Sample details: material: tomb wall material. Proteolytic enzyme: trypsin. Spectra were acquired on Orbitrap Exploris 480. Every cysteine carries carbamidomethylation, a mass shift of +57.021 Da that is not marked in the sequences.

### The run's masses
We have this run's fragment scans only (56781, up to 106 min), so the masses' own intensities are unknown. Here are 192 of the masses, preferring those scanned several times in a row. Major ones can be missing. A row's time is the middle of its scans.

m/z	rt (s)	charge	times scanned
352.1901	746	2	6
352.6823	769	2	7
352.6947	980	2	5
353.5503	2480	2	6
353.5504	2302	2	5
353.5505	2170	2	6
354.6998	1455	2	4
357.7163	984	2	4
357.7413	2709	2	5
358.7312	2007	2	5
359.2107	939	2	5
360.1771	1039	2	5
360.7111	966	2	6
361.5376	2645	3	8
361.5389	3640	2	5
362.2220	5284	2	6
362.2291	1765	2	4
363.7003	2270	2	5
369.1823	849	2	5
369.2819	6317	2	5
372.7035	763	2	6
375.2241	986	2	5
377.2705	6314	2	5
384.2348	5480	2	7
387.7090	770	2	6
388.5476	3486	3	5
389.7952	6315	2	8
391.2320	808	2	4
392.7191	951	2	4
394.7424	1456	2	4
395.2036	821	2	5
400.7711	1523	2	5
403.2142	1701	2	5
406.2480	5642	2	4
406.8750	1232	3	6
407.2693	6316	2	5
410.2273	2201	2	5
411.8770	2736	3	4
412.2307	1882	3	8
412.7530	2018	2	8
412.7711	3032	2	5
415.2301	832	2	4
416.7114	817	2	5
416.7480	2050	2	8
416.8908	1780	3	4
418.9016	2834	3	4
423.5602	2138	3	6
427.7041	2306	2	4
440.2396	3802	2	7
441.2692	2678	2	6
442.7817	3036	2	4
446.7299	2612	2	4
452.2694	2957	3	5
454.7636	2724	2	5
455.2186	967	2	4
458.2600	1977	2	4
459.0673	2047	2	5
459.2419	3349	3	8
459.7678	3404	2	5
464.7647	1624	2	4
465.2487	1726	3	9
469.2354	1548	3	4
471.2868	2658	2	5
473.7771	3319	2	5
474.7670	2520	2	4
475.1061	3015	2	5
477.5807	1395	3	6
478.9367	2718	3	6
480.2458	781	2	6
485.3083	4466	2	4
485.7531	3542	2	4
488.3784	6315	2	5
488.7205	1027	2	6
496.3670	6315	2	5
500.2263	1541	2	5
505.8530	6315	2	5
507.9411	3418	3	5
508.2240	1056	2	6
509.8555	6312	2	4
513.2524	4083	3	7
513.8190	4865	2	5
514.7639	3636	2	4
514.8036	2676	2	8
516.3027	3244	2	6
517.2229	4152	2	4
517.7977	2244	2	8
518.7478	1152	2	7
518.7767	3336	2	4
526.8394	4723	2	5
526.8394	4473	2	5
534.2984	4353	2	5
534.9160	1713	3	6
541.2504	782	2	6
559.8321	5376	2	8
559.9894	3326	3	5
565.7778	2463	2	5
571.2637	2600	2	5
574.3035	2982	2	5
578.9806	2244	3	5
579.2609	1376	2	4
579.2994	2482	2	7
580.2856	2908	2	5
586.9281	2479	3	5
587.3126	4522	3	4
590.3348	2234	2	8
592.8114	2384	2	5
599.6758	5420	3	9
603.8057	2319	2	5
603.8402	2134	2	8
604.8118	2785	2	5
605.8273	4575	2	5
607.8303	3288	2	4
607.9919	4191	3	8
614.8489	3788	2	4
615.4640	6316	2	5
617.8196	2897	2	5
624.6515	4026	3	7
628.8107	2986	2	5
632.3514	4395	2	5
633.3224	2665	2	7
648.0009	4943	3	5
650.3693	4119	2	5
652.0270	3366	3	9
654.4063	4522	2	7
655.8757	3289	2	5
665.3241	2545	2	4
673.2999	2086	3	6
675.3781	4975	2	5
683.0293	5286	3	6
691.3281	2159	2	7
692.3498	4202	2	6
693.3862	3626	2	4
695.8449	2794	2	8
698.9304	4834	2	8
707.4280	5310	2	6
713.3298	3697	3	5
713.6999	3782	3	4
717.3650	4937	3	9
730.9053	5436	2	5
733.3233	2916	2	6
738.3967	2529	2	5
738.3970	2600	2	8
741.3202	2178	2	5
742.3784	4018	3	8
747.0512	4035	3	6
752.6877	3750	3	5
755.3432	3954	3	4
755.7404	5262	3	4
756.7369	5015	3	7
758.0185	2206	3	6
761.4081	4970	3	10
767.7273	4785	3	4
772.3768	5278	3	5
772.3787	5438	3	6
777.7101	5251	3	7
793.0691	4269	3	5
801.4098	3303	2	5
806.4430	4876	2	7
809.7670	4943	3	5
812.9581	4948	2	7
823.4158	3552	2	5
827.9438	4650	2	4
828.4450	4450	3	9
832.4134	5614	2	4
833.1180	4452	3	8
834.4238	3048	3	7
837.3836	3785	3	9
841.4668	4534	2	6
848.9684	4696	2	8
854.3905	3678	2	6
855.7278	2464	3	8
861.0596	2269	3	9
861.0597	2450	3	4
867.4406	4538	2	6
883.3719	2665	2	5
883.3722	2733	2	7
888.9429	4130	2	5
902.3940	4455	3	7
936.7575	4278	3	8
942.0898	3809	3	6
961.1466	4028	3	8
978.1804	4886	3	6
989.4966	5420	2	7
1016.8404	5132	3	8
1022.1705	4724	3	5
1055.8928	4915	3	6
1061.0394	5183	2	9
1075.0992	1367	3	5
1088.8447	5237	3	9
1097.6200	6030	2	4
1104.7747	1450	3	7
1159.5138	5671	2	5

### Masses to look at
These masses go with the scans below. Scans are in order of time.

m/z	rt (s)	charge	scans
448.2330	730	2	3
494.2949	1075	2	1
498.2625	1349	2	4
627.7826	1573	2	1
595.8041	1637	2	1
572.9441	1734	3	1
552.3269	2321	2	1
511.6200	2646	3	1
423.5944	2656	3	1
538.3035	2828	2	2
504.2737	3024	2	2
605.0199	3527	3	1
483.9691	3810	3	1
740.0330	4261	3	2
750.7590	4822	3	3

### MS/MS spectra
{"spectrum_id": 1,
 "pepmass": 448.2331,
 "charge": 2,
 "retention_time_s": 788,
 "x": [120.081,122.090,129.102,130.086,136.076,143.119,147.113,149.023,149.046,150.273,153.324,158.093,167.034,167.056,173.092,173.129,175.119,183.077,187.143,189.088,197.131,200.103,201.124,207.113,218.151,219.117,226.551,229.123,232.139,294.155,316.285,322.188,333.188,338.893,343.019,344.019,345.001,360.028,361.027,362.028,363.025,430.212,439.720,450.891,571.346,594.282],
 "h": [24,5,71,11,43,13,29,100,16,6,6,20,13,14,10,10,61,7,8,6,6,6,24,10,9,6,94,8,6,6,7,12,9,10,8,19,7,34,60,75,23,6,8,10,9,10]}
Candidate: no reliable match

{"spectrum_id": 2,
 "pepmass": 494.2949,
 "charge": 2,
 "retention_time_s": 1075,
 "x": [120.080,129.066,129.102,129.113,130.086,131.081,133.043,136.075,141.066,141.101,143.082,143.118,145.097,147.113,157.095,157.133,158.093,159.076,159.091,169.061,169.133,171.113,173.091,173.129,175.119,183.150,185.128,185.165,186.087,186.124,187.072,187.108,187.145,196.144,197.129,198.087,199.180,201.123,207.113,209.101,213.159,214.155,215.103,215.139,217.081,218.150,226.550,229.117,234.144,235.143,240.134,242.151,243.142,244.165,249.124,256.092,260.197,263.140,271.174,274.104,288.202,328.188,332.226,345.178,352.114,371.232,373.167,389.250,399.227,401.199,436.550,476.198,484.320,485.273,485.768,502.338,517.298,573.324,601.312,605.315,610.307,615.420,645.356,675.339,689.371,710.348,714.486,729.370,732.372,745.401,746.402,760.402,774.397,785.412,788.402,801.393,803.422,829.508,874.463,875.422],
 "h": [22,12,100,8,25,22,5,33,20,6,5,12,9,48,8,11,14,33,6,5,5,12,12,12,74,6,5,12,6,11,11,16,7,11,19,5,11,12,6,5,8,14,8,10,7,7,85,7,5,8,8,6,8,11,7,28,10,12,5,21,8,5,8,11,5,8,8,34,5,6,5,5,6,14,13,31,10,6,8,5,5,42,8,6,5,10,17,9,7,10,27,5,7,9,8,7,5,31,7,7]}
Candidate: GTDVLIGGKK
How sure: confident, 99%
Fragment matches: 129.10 (y1-H2O) | 147.11 (y1) | 615.42 (y6) | 389.25 (y4) | 159.08 (b2) | 829.51 (y8) | 502.34 (y5) | 256.09 (b3-H2O) | 130.09 (y1-NH3) | 131.08 (a2) | 274.10 (b3) | 141.07 (b2-H2O) | 714.49 (y7) | 345.18 (a4) | 373.17 (b4) | 332.23 (y3) | 328.19 (internal DVL)

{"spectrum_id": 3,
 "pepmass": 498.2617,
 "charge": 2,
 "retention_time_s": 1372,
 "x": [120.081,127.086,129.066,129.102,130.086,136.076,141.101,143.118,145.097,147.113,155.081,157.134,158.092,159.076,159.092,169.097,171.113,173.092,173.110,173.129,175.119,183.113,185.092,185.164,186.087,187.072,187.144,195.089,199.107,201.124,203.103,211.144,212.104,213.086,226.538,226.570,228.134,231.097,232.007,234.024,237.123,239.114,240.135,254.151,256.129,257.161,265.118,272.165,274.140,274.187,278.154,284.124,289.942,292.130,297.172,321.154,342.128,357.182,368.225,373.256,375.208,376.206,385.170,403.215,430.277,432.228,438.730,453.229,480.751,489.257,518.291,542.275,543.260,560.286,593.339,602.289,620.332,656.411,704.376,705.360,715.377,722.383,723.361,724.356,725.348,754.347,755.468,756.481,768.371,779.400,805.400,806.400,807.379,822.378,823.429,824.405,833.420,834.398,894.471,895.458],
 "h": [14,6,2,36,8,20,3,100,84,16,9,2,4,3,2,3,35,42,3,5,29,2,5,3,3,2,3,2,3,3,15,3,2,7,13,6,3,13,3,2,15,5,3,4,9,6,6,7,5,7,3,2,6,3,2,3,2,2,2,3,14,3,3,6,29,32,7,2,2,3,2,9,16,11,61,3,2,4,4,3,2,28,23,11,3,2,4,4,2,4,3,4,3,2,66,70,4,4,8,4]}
Candidate: AVTYQGPMK picked at isotope +1
How sure: probable, 90%
Fragment matches: 143.12 (a2) | 824.41 (y7) | 129.10 (y1-H2O) | 171.11 (b2) | 432.23 (y4) | 723.36 (y6) | 136.08 (immonium Y) | 147.11 (y1) | 543.26 (y5-NH3) | 375.21 (y3) | 560.29 (y5) | 130.09 (y1-NH3) | 272.17 (b3) | 254.15 (b3-H2O) | 806.40 (y7-H2O) | 278.15 (y2) | 602.29 (b6-H2O) | 807.38 (y7-NH3) | 453.23 (y8-H2O²⁺)

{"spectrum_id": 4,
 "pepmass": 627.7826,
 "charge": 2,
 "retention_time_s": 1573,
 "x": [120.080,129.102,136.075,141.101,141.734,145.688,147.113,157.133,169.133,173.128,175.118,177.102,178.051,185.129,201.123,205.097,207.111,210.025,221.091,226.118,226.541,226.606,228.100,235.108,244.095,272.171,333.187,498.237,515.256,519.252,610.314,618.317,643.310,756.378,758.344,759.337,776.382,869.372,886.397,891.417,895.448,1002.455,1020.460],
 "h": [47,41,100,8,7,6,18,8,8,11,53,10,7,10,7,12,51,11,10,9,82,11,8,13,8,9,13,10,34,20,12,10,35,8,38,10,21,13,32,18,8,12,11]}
Candidate: FGYQDGAPQDR picked at isotope +1
How sure: confident, 99%
Fragment matches: 136.08 (immonium Y) | 175.12 (y1) | 120.08 (immonium F) | 758.34 (y7) | 643.31 (y6) | 515.26 (y4) | 886.40 (y8) | 869.37 (y8-NH3) | 205.10 (b2) | 221.09 (internal GY) | 177.10 (a2) | 226.12 (internal PQ)

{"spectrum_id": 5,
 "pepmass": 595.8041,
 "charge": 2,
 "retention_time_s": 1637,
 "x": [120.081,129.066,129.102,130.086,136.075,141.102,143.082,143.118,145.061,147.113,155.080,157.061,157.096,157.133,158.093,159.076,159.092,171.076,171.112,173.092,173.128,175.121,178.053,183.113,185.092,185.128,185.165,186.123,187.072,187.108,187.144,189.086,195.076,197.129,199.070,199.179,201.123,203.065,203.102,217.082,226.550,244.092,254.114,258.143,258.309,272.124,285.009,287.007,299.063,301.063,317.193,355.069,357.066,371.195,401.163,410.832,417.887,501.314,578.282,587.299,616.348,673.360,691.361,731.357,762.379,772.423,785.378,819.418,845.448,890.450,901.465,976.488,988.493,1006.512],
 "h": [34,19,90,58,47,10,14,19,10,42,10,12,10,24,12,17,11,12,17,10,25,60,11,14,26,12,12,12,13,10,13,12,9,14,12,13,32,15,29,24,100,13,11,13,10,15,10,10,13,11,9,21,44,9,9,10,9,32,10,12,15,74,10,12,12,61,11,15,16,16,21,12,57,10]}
Candidate: TTSEVGDAIAAR
How sure: confident, 99%
Fragment matches: 673.36 (y7) | 772.42 (y8) | 175.12 (y1) | 988.49 (y10) | 501.31 (y5) | 203.10 (b2) | 185.09 (b2-H2O) | 901.47 (y9) | 272.12 (b3-H2O) | 616.35 (y6) | 244.09 (internal GDA) | 158.09 (y1-NH3) | 587.30 (prec-NH3²⁺) | 317.19 (y3) | 401.16 (b4-H2O)

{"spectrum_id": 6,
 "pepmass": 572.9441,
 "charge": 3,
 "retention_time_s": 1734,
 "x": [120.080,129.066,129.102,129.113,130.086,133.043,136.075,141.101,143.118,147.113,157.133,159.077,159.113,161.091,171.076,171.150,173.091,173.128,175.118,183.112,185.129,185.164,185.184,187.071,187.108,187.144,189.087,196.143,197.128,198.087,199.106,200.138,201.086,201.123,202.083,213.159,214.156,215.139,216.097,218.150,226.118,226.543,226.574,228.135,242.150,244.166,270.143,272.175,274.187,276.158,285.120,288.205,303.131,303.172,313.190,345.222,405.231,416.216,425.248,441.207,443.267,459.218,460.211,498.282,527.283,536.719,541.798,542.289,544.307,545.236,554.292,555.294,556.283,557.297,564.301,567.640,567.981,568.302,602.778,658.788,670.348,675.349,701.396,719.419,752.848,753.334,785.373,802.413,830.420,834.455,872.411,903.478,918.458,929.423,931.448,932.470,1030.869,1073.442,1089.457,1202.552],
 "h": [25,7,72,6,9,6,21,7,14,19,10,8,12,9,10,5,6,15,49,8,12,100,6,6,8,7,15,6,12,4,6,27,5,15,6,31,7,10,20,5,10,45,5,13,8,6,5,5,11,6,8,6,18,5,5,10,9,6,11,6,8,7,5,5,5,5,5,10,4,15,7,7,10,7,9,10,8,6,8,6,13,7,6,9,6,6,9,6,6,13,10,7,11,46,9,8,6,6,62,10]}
Candidate: LVTSNICGSDQHMVR
How sure: possible, 60%
Other contenders: VVTTNICGSDQHMVR (unlikely, 35%)
The evidence is split between these peptides.
Fragment matches (top candidate): 185.16 (a2) | 1089.46 (y9) | 175.12 (y1) | 929.42 (y8) | 213.16 (b2) | 303.13 (internal TSN) | 545.24 (y9²⁺) | 670.35 (y5) | 274.19 (y2) | 1202.55 (y10) | 872.41 (y7) | 542.29 (y4) | 405.23 (y3) | 785.37 (y6) | 285.12 (internal TSN-H2O) | 416.22 (internal TSNI) | 658.79 (y11²⁺) | 133.04 (immonium C(cam)) | 752.85 (y13²⁺) | 129.11 (immonium R) | 536.72 (y9-NH3²⁺)

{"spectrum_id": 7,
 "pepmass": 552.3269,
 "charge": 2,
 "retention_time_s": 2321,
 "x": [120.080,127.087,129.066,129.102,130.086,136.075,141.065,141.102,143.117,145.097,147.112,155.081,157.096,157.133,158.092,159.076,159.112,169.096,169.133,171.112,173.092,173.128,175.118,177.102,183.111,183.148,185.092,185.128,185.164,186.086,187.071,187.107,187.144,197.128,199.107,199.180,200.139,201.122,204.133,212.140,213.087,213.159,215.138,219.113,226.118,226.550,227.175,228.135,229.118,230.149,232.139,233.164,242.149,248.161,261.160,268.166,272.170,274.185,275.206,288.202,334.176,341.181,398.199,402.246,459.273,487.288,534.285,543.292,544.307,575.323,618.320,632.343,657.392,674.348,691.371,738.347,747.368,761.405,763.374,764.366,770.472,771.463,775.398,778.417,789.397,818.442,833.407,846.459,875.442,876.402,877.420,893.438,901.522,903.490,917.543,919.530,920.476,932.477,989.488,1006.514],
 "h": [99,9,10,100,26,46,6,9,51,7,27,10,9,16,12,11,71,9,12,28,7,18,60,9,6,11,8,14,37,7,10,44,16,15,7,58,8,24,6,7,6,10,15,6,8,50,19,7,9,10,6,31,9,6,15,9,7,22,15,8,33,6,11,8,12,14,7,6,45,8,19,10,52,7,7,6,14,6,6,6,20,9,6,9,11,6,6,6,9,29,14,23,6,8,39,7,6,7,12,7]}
Candidate: SVFIIGPDKK
How sure: confident, 99%
Fragment matches: 129.10 (y1-H2O) | 120.08 (immonium F) | 159.11 (a2) | 657.39 (y6) | 544.31 (y5) | 187.11 (b2) | 917.54 (y8) | 334.18 (b3) | 147.11 (y1) | 130.09 (y1-NH3) | 770.47 (y7) | 275.21 (y2) | 487.29 (y4) | 459.27 (y8²⁺) | 398.20 (internal GPDK) | 268.17 (internal IGP) | 169.10 (b2-H2O) | 341.18 (internal PDK)

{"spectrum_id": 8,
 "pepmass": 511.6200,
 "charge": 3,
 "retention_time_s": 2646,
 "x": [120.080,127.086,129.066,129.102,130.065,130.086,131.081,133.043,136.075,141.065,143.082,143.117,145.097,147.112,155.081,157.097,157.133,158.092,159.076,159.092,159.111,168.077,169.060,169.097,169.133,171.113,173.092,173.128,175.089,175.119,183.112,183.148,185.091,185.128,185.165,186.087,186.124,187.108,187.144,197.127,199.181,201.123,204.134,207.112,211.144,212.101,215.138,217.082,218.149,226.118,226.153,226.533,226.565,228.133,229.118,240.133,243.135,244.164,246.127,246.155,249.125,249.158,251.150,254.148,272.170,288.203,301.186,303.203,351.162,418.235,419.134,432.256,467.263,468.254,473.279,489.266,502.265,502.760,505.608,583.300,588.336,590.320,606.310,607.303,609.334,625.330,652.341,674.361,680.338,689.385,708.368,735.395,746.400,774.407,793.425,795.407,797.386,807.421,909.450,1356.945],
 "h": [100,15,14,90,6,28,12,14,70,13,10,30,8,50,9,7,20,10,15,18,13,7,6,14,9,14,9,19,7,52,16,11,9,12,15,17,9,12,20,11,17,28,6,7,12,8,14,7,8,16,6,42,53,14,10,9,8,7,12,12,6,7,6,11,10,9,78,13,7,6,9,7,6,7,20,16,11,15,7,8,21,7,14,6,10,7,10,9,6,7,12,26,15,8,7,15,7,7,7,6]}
Candidate: QGISVANKFVADGVK
How sure: confident, 98%
Fragment matches: 120.08 (immonium F) | 129.10 (y1-H2O) | 147.11 (y1) | 130.09 (y1-NH3) | 735.40 (y7) | 588.34 (y6) | 186.09 (b2) | 489.27 (y5) | 303.20 (y3) | 652.34 (b7-H2O) | 158.09 (a2) | 609.33 (y12-NH3²⁺) | 168.08 (b2-H2O) | 468.25 (b5-NH3) | 505.61 (prec-H2O³⁺) | 432.26 (y8²⁺) | 467.26 (b5-H2O) | 169.06 (b2-NH3) | 418.24 (y4) | 607.30 (b12-NH3²⁺)

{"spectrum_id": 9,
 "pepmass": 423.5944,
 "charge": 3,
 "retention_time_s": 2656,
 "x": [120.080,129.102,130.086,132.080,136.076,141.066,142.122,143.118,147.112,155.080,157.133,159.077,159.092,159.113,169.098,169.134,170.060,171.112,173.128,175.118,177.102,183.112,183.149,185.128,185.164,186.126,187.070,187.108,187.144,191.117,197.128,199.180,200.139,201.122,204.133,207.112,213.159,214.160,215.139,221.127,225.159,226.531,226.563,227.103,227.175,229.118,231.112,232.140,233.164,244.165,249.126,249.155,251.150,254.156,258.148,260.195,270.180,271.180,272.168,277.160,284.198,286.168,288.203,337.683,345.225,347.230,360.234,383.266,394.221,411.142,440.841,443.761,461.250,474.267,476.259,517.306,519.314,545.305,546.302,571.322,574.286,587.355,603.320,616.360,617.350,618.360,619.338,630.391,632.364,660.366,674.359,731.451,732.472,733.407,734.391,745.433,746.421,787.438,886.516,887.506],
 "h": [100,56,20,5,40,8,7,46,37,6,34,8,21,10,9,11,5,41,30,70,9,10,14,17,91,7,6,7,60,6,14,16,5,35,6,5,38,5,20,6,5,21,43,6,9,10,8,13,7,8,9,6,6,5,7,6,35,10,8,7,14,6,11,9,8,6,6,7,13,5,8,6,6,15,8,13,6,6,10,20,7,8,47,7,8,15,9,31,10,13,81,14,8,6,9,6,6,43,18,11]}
Candidate: VLGIVLAGGEGKR
How sure: confident, 99%
Fragment matches: 185.16 (a2) | 674.36 (y7) | 175.12 (y1) | 603.32 (y6) | 787.44 (y8) | 213.16 (b2) | 270.18 (b3) | 886.52 (y9) | 284.20 (internal LGI) | 394.22 (y8²⁺) | 546.30 (y5) | 337.68 (y7²⁺) | 383.27 (b4) | 443.76 (y9²⁺) | 360.23 (y3) | 214.16 (b2 isotope)

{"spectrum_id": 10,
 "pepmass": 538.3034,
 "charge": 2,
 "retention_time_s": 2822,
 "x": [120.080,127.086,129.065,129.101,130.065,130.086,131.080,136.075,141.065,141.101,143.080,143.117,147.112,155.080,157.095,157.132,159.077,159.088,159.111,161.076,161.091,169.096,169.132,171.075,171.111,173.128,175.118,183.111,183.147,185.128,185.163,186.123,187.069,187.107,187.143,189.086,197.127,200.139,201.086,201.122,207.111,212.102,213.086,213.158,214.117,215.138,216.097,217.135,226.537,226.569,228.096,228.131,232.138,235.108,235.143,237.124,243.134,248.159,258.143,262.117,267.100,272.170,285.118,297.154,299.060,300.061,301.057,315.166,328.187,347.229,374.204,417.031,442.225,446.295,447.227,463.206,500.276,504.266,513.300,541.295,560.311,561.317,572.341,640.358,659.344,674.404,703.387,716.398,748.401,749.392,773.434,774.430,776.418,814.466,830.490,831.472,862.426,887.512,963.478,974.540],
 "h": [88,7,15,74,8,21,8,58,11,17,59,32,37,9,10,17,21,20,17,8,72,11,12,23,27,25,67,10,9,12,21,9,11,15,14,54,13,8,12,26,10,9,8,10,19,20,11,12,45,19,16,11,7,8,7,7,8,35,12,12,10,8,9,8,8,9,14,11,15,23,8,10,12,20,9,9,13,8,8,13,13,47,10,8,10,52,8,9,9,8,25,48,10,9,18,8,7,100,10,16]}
Candidate: STGGVLDVVTK
How sure: confident, 99%
Fragment matches: 887.51 (y9) | 129.10 (y1-H2O) | 161.09 (a2) | 189.09 (b2) | 674.40 (y6) | 561.32 (y5) | 147.11 (y1) | 248.16 (y2) | 171.08 (b2-H2O) | 347.23 (y3) | 130.09 (y1-NH3) | 446.30 (y4) | 214.12 (internal GGV) | 830.49 (y8) | 228.10 (b3-H2O) | 328.19 (internal VLD) | 315.17 (internal TGGV) | 216.10 (internal TGG) | 285.12 (b4-H2O)

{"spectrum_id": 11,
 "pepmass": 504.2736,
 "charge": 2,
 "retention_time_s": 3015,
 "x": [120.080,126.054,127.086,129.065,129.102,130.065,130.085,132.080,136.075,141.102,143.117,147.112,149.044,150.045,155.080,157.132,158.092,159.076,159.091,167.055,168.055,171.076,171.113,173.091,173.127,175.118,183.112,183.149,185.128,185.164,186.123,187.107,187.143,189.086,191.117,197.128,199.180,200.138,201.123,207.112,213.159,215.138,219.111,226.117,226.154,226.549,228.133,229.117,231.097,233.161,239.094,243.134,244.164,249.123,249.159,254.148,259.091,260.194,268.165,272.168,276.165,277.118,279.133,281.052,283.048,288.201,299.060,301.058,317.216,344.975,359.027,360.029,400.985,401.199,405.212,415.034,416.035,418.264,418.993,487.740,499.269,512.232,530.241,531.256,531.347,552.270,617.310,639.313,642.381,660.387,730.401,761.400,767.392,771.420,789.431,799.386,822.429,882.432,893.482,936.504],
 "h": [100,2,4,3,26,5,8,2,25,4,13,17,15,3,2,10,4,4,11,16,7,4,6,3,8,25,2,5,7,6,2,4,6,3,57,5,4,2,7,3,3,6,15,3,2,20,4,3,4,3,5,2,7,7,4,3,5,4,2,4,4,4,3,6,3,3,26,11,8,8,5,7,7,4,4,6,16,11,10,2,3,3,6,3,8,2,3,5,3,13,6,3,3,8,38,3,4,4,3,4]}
Candidate: AFEEITGIK
How sure: confident, 99%
Fragment matches: 120.08 (immonium F) | 191.12 (a2) | 789.43 (y7) | 129.10 (y1-H2O) | 147.11 (y1) | 219.11 (b2) | 660.39 (y6) | 418.26 (y4) | 130.09 (y1-NH3) | 531.35 (y5) | 317.22 (y3) | 771.42 (y7-H2O) | 201.12 (y4-NH3²⁺) | 260.19 (y2) | 401.20 (internal EITG) | 936.50 (y8) | 642.38 (y6-H2O)

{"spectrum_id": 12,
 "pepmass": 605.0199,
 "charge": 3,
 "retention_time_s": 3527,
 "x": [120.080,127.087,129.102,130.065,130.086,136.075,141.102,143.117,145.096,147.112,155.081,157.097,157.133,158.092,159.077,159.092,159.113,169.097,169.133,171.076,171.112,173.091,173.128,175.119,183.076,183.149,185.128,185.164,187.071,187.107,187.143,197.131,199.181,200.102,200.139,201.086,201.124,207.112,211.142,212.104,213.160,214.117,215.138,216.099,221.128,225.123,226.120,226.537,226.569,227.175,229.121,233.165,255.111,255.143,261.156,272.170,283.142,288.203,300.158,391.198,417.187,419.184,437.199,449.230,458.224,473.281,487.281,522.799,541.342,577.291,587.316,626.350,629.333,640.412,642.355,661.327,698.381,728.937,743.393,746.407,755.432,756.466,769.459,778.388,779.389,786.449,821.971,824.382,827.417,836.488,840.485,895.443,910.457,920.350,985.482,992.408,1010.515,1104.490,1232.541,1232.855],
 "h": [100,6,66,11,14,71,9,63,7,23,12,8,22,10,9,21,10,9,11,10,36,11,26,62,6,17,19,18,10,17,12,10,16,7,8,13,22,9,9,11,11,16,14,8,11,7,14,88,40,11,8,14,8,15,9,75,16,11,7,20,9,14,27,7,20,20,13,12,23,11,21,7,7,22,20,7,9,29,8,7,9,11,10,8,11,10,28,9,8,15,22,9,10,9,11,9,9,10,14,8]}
Candidate: GLADIRPLHAEVGVIPR
How sure: confident, 99%
Fragment matches: 272.17 (y2) | 143.12 (a2) | 175.12 (y1) | 171.11 (b2) | 728.94 (y13²⁺) | 821.97 (y15²⁺) | 541.34 (y5) | 640.41 (y6) | 840.49 (y8) | 587.32 (b11²⁺) | 255.14 (y2-NH3) | 836.49 (b8) | 487.28 (b9²⁺) | 522.80 (b10²⁺) | 158.09 (y1-NH3) | 769.46 (y7) | 786.45 (y14²⁺) | 626.35 (b6)

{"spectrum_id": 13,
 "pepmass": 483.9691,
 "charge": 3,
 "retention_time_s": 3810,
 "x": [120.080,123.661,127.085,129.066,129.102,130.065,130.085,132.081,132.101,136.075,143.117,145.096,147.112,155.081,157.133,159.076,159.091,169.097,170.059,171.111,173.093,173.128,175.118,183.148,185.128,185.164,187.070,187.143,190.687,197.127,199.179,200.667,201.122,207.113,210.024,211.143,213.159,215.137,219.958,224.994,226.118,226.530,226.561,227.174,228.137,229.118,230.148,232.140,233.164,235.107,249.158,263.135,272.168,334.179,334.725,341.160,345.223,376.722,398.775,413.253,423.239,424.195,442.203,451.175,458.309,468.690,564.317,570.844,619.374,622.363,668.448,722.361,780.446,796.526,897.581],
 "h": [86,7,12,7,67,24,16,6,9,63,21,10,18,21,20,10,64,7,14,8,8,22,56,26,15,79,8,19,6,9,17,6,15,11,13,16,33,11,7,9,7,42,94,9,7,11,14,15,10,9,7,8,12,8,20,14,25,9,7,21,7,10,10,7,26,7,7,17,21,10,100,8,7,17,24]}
Candidate: LVPGWTKPIIIGR
How sure: confident, 99%
Fragment matches: 668.45 (y6) | 185.16 (a2) | 159.09 (immonium W) | 175.12 (y1) | 213.16 (b2) | 458.31 (y4) | 345.22 (y3) | 897.58 (y8) | 413.25 (y11³⁺) | 619.37 (y11²⁺) | 334.73 (y6²⁺) | 570.84 (y10²⁺) | 796.53 (y7) | 232.14 (y2) | 341.16 (internal PGW) | 398.78 (y7²⁺)

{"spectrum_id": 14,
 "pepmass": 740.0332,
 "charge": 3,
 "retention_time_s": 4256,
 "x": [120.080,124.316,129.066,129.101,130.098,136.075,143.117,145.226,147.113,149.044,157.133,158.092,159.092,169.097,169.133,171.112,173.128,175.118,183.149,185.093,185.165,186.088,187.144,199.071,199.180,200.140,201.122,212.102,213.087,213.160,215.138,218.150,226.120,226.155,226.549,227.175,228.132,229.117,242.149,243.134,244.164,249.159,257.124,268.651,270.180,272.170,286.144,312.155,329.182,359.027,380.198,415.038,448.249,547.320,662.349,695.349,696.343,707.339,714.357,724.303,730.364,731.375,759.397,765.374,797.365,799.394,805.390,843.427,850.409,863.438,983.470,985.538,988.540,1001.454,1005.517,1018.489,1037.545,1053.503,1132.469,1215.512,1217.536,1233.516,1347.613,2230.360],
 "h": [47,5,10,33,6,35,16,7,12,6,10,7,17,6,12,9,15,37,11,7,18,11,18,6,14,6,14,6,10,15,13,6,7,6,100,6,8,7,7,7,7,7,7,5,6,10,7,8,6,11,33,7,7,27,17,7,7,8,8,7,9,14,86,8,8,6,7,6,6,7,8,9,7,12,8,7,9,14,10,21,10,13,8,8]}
Candidate: GFQSIHESDMTLLPDVTTAR
How sure: probable, 90%
Fragment matches: 759.40 (y7) | 120.08 (immonium F) | 175.12 (y1) | 380.20 (y7²⁺) | 547.32 (y5) | 1215.51 (b11-H2O) | 662.35 (y6) | 1233.52 (b11) | 1132.47 (b10) | 312.16 (internal PDV) | 158.09 (y1-NH3) | 448.25 (y4) | 329.18 (internal QSI)

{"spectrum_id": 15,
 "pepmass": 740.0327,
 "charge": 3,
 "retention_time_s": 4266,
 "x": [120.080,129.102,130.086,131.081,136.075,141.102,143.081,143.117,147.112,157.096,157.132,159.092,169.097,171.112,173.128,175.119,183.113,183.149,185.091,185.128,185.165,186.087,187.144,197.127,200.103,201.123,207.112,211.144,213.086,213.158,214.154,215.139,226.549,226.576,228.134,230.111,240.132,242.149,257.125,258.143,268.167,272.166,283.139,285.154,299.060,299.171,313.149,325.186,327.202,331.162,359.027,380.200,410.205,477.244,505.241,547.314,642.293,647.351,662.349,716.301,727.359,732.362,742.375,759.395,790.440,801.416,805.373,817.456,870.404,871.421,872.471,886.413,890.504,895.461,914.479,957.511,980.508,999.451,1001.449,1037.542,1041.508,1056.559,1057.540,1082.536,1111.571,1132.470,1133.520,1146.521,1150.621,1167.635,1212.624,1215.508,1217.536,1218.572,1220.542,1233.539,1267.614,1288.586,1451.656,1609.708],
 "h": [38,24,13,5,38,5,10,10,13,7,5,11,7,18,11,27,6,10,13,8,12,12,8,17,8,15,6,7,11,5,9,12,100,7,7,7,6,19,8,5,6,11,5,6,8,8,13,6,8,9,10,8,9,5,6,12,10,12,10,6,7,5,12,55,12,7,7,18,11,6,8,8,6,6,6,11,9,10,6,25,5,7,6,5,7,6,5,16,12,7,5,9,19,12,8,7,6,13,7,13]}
Same precursor as scan 14 and at about the same time. Shared peaks include scan 14's b10, b11, y1, y5, y6, y7 and y7²⁺.
Candidate: GFQSIHESDMTLLPDVTTAR
How sure: probable, 90%
Fragment matches: 759.40 (y7) | 120.08 (immonium F) | 175.12 (y1) | 547.31 (y5) | 742.38 (y7-NH3) | 662.35 (y6) | 1215.51 (b11-H2O) | 872.47 (y8) | 886.41 (b8) | 380.20 (y7²⁺) | 1233.54 (b11) | 1001.45 (b9) | 1132.47 (b10)

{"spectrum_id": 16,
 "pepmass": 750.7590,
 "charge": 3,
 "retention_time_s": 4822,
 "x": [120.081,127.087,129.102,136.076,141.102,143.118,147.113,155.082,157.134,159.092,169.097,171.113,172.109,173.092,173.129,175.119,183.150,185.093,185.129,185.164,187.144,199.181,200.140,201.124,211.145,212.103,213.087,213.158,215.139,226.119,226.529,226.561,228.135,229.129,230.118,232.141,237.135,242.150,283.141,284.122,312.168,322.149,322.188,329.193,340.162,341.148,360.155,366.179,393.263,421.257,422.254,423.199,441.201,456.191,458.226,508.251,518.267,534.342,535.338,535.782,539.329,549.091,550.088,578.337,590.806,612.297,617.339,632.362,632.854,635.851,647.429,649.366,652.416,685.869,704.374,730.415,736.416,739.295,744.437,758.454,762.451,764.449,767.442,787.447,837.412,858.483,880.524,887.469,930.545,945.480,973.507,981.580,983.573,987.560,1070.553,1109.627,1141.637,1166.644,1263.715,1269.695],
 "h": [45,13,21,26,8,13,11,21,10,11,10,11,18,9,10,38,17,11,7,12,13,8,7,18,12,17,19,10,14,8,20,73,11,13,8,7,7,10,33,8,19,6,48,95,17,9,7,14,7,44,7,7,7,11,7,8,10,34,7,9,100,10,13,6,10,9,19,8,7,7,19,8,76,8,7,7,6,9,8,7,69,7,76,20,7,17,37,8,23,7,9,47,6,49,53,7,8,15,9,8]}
Candidate: none found

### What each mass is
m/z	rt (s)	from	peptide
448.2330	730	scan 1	unlabelled
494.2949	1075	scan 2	GTDVLIGGKK
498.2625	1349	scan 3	AVTYQGPMK picked at isotope +1
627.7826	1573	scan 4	FGYQDGAPQDR picked at isotope +1
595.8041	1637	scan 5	TTSEVGDAIAAR
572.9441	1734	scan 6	LVTSNICGSDQHMVR (uncertain)
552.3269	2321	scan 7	SVFIIGPDKK
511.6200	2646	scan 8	QGISVANKFVADGVK
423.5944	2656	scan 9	VLGIVLAGGEGKR
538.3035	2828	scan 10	STGGVLDVVTK
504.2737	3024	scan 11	AFEEITGIK
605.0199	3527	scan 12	GLADIRPLHAEVGVIPR
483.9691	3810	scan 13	LVPGWTKPIIIGR
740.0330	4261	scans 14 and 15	GFQSIHESDMTLLPDVTTAR
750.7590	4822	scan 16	unlabelled